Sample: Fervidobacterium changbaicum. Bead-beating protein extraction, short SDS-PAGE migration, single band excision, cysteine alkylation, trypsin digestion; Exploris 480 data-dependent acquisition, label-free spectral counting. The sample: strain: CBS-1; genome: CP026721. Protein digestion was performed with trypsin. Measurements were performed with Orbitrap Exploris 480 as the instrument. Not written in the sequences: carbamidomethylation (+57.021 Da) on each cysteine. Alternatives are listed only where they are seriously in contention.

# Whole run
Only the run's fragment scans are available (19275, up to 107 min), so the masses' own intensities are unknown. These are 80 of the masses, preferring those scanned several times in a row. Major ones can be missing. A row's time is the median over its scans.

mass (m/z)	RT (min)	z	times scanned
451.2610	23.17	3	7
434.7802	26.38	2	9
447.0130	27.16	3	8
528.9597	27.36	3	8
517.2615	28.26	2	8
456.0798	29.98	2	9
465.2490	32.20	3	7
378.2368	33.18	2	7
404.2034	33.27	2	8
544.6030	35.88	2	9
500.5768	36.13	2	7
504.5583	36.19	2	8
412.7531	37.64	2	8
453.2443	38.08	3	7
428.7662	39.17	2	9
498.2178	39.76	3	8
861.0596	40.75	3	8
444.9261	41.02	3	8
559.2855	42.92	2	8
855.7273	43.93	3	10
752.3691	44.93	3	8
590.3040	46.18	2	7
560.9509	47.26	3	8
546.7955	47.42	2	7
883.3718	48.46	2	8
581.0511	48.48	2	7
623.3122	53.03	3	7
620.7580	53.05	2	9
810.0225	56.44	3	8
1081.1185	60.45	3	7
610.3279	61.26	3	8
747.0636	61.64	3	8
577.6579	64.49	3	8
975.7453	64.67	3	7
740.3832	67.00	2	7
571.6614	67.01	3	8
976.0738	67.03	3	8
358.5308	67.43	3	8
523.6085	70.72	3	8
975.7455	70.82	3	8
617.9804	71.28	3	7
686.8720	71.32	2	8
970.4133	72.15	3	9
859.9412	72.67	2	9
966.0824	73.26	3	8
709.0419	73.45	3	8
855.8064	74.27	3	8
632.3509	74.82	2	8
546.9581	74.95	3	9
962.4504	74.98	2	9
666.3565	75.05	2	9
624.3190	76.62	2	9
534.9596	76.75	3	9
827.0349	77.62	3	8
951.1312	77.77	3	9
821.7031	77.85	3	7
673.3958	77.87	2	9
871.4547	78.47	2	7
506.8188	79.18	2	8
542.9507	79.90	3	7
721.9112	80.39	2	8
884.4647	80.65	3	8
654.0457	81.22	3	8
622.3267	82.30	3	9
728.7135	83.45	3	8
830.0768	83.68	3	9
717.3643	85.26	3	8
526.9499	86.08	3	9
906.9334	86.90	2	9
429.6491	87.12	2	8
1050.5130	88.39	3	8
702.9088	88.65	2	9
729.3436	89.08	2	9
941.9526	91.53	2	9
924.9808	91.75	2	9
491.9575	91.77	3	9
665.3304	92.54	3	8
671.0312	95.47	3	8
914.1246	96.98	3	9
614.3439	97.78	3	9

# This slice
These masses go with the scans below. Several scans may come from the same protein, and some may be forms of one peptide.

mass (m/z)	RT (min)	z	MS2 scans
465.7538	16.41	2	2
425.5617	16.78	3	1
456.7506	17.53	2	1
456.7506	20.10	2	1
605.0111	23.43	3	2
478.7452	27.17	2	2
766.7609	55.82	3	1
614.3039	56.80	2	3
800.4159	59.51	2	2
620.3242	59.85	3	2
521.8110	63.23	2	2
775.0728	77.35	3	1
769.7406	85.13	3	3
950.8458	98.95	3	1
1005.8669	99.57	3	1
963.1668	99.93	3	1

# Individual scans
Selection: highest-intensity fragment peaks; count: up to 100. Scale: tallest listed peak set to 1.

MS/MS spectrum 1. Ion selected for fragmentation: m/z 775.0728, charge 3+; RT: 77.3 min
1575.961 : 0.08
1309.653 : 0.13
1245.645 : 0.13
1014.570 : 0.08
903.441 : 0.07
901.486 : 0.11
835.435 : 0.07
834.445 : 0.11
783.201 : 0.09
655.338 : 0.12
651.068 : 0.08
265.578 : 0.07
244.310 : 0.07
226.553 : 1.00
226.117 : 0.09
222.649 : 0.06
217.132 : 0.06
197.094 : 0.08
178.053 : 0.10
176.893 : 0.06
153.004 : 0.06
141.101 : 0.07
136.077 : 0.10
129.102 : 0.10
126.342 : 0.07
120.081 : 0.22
Explained peaks: 834.445 -> y8; 1309.653 -> y13; 655.338 -> y13++; 901.486 -> b8; 1014.570 -> b9; 129.102 -> y1-H2O; 120.081 -> F immonium; 136.077 -> Y immonium
First choice: SKNPDVLFIPAGSYGDAALIM[+15.9949]K
Est. probability: 60%
Also possible: none

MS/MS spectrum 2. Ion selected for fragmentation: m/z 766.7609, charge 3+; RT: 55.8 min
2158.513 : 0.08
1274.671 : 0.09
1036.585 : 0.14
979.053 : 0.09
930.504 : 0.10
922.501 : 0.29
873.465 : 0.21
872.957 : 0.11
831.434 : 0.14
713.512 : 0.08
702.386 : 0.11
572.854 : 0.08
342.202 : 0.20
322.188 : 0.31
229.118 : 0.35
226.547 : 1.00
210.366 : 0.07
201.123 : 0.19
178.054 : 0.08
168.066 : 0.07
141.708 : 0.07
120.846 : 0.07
Explained peaks: 702.386 -> y7; 831.434 -> y8; 930.504 -> y9; 1274.671 -> y12; 872.957 -> y16++; 922.501 -> y17++; 979.053 -> y18++; 229.118 -> b2; 342.202 -> b3; 201.123 -> a2; 873.465 -> y16++ isotope
First choice: VELIVLDNKTDKVEAANAVTR
Est. probability: 90%
Also possible: none

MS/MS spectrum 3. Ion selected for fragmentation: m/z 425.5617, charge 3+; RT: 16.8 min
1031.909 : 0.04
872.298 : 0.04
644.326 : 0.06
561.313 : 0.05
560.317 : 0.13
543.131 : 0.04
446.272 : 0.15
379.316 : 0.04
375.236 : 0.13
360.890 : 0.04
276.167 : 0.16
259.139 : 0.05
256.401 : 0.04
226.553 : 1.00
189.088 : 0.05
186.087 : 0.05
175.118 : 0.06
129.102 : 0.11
Explained peaks: 175.118 -> y1; 276.167 -> y2; 375.236 -> y3; 446.272 -> y4; 560.317 -> y5; 644.326 -> b6; 259.139 -> y2-NH3; 189.088 -> a2
First choice: TDKVEAANAVTR
Est. probability: 99%
Also possible: none

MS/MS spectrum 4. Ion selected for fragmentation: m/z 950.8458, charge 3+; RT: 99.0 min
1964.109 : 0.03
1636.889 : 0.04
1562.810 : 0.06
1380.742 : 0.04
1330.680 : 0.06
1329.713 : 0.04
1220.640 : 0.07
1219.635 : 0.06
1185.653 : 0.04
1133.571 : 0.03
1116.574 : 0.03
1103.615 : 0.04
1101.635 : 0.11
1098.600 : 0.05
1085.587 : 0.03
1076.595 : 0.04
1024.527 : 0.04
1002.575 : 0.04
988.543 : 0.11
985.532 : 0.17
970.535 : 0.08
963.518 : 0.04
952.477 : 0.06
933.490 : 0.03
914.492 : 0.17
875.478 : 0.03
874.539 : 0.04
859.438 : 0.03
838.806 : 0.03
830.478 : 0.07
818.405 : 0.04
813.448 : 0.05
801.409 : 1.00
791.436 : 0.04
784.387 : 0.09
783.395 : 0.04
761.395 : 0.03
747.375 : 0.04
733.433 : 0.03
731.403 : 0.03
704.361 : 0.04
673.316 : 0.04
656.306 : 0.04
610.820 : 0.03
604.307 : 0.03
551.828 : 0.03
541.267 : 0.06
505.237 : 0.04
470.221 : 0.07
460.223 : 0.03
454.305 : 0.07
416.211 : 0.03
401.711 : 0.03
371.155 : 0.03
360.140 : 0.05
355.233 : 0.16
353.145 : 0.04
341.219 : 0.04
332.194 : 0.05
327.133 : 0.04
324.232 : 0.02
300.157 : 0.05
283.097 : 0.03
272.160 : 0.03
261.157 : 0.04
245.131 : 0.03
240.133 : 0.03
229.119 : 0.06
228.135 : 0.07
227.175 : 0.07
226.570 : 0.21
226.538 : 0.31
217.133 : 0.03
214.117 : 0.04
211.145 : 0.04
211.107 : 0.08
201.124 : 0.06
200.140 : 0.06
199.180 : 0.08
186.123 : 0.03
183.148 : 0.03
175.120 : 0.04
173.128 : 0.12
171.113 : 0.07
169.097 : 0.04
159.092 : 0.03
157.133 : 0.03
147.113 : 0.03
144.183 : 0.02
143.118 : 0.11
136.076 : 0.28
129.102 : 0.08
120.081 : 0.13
Explained peaks: 147.113 -> y1; 261.157 -> y2; 332.194 -> y3; 704.361 -> y7; 801.409 -> y8; 914.492 -> y9; 985.532 -> y10; 1098.600 -> y11; 1185.653 -> y12; 1329.713 -> y14; 227.175 -> b2; 355.233 -> b3; 454.305 -> b4; 731.403 -> b6; 830.478 -> b7; 988.543 -> b9; 1101.635 -> b10; 129.102 -> y1-H2O; 783.395 -> y8-H2O; 784.387 -> y8-NH3; 813.448 -> b7-NH3; 970.535 -> b9-H2O; 199.180 -> a2; 143.118 -> int. IG-CO; 171.113 -> int. IG; 173.128 -> int. SL-CO; 183.148 -> int. IP-CO; 186.123 -> int. NV-CO; 200.140 -> int. QV-CO; 201.124 -> int. SL; 211.107 -> int. EV-H2O; 211.145 -> int. IP; 214.117 -> int. NV; 228.135 -> int. QV; 229.119 -> int. EV; 272.160 -> int. SAI; 300.157 -> int. EVA; 341.219 -> int. IQV; 371.155 -> int. PGSE; 505.237 -> int. QVYN; 136.076 -> Y immonium
First choice: LIQVYNVSAIIGSYGSSLAIPGSEVANK
Est. probability: 99%
Also possible: none

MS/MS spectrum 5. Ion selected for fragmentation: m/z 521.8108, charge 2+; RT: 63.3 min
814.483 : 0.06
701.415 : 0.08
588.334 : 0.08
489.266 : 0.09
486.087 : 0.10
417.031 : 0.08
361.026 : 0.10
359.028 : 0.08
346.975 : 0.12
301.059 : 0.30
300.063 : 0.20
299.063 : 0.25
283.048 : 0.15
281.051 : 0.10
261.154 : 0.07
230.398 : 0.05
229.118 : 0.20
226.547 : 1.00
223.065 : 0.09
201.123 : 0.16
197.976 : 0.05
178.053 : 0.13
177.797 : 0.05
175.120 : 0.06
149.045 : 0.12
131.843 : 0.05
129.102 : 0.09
Explained peaks: 261.154 -> y2; 489.266 -> y4; 588.334 -> y5; 701.415 -> y6; 229.118 -> b2; 129.102 -> y1-H2O; 201.123 -> a2
First choice: VELIVLDNK
Est. probability: 99%
Also possible: none

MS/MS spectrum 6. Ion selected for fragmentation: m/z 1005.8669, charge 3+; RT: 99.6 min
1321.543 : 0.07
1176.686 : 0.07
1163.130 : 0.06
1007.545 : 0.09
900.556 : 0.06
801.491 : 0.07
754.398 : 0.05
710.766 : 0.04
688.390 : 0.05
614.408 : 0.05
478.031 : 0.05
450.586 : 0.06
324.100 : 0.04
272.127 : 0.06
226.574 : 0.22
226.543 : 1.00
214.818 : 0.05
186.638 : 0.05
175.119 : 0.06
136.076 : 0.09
Explained peaks: 175.119 -> y1; 688.390 -> y6; 801.491 -> y7; 900.556 -> y8; 1176.686 -> y10; 136.076 -> Y immonium
First choice: KKYNEEPSAFAALGFDAYLVILDAITR
Est. probability: 60%
Also possible: none

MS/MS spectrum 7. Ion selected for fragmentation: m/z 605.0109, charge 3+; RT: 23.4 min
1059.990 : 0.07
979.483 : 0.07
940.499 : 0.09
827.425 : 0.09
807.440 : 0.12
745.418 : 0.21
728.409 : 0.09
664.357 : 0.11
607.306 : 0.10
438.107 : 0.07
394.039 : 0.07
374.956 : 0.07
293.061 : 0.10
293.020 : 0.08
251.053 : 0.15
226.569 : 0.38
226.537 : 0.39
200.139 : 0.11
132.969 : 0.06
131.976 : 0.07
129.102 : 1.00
Explained peaks: 745.418 -> y7; 664.357 -> y12++; 728.409 -> y13++; 807.440 -> y15++; 200.139 -> b2; 827.425 -> b8; 940.499 -> b9; 129.102 -> y1-H2O
First choice: AKSAKPEDIKNALAQTK
Est. probability: 90%
Also possible: none

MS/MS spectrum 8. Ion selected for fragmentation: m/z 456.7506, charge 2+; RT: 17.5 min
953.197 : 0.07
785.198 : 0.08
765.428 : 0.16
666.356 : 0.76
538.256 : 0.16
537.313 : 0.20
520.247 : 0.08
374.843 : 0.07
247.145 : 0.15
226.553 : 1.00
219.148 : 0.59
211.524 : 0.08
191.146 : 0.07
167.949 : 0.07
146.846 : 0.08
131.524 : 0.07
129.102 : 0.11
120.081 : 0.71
Explained peaks: 537.313 -> y4; 666.356 -> y5; 765.428 -> y6; 247.145 -> b2; 129.102 -> y1-H2O; 219.148 -> a2; 520.247 -> int. EAYR; 120.081 -> F immonium
First choice: FVEAYRK
Est. probability: 75%
Also possible: none

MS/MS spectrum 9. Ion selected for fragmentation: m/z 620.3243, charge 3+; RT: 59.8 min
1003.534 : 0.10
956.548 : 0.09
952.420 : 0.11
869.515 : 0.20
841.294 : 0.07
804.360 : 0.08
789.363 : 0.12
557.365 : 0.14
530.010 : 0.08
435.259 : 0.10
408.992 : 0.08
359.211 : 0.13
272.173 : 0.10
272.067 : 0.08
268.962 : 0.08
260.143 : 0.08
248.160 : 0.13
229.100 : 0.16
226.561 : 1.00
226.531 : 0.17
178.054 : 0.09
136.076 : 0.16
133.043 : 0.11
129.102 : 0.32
Explained peaks: 248.160 -> y2; 557.365 -> y5; 869.515 -> y8; 435.259 -> y8++; 956.548 -> y9; 260.143 -> b2; 359.211 -> b3; 129.102 -> y1-H2O; 133.043 -> C(cam) immonium
First choice: MKVPMVGCSPTNPLVTK
Est. probability: 90%
Also possible: none

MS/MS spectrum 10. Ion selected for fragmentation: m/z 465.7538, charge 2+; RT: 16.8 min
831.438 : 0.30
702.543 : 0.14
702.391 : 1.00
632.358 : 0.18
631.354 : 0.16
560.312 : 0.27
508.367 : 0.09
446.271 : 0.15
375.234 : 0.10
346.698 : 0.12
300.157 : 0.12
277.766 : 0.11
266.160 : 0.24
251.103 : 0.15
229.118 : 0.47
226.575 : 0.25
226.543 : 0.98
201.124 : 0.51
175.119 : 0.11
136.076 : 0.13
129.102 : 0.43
Compared with scan 3, this peptide measures about 344.17 Da lighter. Recurring here: that scan's y1, y3, y4 and y5. Moved by the same mass: that scan's b6 to 300.157 (b3 here).
Explained peaks: 175.119 -> y1; 375.234 -> y3; 446.271 -> y4; 560.312 -> y5; 631.354 -> y6; 702.391 -> y7; 831.438 -> y8; 229.118 -> b2; 300.157 -> b3; 201.124 -> a2
First choice: VEAANAVTR
Est. probability: 99%
Also possible: none

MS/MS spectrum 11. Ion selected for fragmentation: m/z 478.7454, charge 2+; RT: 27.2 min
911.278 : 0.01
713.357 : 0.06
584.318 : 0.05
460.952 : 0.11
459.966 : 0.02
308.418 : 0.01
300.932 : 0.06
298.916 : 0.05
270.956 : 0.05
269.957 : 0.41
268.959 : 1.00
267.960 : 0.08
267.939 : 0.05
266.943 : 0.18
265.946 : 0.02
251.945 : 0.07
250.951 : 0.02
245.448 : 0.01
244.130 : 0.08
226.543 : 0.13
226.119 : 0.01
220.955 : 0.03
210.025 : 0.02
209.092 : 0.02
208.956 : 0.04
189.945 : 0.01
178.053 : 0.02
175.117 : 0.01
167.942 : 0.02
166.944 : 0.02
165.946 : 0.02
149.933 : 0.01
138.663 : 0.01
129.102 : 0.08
Explained peaks: 175.117 -> y1; 584.318 -> y4; 713.357 -> y5; 244.130 -> b2; 226.119 -> b2-H2O
First choice: DKEYVFR
Est. probability: 90%
Also possible: none

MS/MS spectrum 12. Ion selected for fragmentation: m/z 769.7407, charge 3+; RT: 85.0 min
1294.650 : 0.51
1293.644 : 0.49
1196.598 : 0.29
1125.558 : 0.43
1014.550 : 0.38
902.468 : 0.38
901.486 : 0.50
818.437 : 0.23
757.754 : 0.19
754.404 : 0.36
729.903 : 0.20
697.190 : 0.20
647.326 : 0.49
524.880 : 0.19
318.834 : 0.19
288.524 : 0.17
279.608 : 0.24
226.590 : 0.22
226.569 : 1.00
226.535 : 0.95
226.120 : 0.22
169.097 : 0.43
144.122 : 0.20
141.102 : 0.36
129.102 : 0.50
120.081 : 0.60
Explained peaks: 818.437 -> y8; 1125.558 -> y11; 1196.598 -> y12; 1293.644 -> y13; 647.326 -> y13++; 754.404 -> b7; 901.486 -> b8; 1014.550 -> b9; 129.102 -> y1-H2O; 120.081 -> F immonium; 1294.650 -> y13 isotope
First choice: SKNPDVLFIPAGSYGDAALIMK
Est. probability: 90%
Also possible: none

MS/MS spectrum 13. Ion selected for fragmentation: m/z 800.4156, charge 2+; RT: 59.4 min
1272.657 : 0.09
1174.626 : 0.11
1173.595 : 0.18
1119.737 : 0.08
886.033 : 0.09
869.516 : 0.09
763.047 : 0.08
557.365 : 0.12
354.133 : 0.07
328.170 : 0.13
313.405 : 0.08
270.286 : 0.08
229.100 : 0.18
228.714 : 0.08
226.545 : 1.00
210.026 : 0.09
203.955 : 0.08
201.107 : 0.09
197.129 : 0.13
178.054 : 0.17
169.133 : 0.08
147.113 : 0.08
Explained peaks: 147.113 -> y1; 557.365 -> y5; 869.516 -> y8; 1173.595 -> y11; 1272.657 -> y12; 197.129 -> b2; 328.170 -> b3; 169.133 -> a2
First choice: VPMVGCSPTNPLVTK
Est. probability: 90%
Also possible: none

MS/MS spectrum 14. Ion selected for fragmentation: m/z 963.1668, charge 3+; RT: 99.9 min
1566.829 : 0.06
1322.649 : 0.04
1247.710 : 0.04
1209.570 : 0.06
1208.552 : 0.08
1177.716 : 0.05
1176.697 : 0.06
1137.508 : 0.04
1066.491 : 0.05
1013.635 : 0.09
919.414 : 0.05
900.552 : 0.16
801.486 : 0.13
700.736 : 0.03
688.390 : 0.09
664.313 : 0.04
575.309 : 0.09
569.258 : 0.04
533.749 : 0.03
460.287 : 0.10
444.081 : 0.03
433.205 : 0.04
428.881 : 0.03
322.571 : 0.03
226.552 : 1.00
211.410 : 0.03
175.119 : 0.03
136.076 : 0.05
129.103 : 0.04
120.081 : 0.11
Explained peaks: 175.119 -> y1; 460.287 -> y4; 575.309 -> y5; 688.390 -> y6; 801.486 -> y7; 900.552 -> y8; 1013.635 -> y9; 1176.697 -> y10; 1566.829 -> y14; 919.414 -> b8; 1066.491 -> b9; 533.749 -> b9++; 1137.508 -> b10; 569.258 -> b10++; 1208.552 -> b11; 433.205 -> int. LGFD; 120.081 -> F immonium; 136.076 -> Y immonium
First choice: KYNEEPSAFAALGFDAYLVILDAITR
Est. probability: 99%
Also possible: none

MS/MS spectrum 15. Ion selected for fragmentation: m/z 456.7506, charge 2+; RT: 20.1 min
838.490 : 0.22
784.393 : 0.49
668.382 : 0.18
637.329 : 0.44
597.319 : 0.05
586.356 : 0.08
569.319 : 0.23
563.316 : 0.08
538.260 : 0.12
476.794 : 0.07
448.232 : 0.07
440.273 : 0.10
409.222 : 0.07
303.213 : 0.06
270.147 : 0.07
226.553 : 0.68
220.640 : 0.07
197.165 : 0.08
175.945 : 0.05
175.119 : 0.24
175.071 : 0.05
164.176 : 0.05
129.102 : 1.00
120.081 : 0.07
Explained peaks: 175.119 -> y1; 409.222 -> y3; 538.260 -> y4; 637.329 -> y5; 784.393 -> y6; 448.232 -> parent-NH3++; 120.081 -> F immonium
First choice: KFVEAYR
Est. probability: 95%
Also possible: none
Likely co-fragmented peptide: KLSSLGLVEHKR (3+, m/z 456.28): 303.213 -> y2; 440.273 -> y3; 586.356 -> b6; 668.382 -> y5; 838.490 -> y7

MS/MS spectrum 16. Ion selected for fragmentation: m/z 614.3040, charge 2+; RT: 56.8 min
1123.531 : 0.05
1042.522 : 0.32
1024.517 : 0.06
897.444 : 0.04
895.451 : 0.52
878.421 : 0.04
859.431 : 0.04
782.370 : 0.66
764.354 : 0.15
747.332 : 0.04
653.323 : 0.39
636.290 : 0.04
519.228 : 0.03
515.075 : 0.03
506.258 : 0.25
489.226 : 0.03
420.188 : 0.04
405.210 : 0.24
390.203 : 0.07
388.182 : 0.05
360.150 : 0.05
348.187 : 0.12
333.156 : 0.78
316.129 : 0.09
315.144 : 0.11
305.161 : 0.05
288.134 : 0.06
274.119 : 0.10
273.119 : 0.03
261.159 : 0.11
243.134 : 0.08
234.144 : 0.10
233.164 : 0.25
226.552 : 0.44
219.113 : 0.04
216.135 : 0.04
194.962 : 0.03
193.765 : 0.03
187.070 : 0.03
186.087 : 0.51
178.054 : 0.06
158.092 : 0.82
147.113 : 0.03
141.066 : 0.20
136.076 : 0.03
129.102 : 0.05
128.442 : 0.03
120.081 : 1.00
Explained peaks: 147.113 -> y1; 234.144 -> y2; 348.187 -> y3; 405.210 -> y4; 506.258 -> y5; 653.323 -> y6; 782.370 -> y7; 895.451 -> y8; 1042.522 -> y9; 186.087 -> b2; 333.156 -> b3; 129.102 -> y1-H2O; 216.135 -> y2-H2O; 388.182 -> y4-NH3; 489.226 -> y5-NH3; 764.354 -> y7-H2O; 878.421 -> y8-NH3; 1024.517 -> y9-H2O; 315.144 -> b3-H2O; 316.129 -> b3-NH3; 158.092 -> a2; 305.161 -> a3; 219.113 -> int. AF; 233.164 -> int. FI-CO; 243.134 -> int. IE; 261.159 -> int. FI; 273.119 -> int. TGN; 360.150 -> int. TGNS; 390.203 -> int. FIE; 420.188 -> int. FTGN; 120.081 -> F immonium
First choice: NAFIEFTGNSK
Est. probability: 99%
Also possible: none

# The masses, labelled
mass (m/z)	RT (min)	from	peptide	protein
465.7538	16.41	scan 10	VEAANAVTR	Branched-chain amino acid ABC transporter substrate-binding protein (A0ABX5QSY0)
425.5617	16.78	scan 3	TDKVEAANAVTR	Branched-chain amino acid ABC transporter substrate-binding protein (A0ABX5QSY0)
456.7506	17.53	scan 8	FVEAYRK (uncertain)	Branched-chain amino acid ABC transporter substrate-binding protein (A0ABX5QSY0), if the peptide is right
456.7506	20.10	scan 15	KFVEAYR	Branched-chain amino acid ABC transporter substrate-binding protein (A0ABX5QSY0)
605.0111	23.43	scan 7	AKSAKPEDIKNALAQTK	Branched-chain amino acid ABC transporter substrate-binding protein (A0ABX5QSY0)
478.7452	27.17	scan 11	DKEYVFR	Branched-chain amino acid ABC transporter substrate-binding protein (A0ABX5QSY0)
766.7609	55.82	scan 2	VELIVLDNKTDKVEAANAVTR	Branched-chain amino acid ABC transporter substrate-binding protein (A0ABX5QSY0)
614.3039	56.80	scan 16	NAFIEFTGNSK	Branched-chain amino acid ABC transporter substrate-binding protein (A0ABX5QSY0)
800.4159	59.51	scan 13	VPMVGCSPTNPLVTK	Branched-chain amino acid ABC transporter substrate-binding protein (A0ABX5QSY0)
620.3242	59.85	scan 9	MKVPMVGCSPTNPLVTK	Branched-chain amino acid ABC transporter substrate-binding protein (A0ABX5QSY0)
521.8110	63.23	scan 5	VELIVLDNK	Branched-chain amino acid ABC transporter substrate-binding protein (A0ABX5QSY0)
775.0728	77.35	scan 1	SKNPDVLFIPAGSYGDAALIM[+15.9949]K (uncertain)	Branched-chain amino acid ABC transporter substrate-binding protein (A0ABX5QSY0), if the peptide is right
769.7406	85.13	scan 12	SKNPDVLFIPAGSYGDAALIMK	Branched-chain amino acid ABC transporter substrate-binding protein (A0ABX5QSY0)
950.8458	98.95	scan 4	LIQVYNVSAIIGSYGSSLAIPGSEVANK	Branched-chain amino acid ABC transporter substrate-binding protein (A0ABX5QSY0)
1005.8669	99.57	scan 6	KKYNEEPSAFAALGFDAYLVILDAITR (uncertain)	Branched-chain amino acid ABC transporter substrate-binding protein (A0ABX5QSY0), if the peptide is right
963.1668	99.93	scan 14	KYNEEPSAFAALGFDAYLVILDAITR	Branched-chain amino acid ABC transporter substrate-binding protein (A0ABX5QSY0)

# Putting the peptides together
- Scans 2, 3, 4, 5, 7, 9, 10, 11, 12, 13, 14, 15 and 16: 13 peptides of Branched-chain amino acid ABC transporter substrate-binding protein (CBS1_07665, A0ABX5QSY0). These scans cover residues 59-131, 176-186, 210-231, 282-288 and 290-332 of its 371 residues. Scans 1, 6 and 8 may belong here too.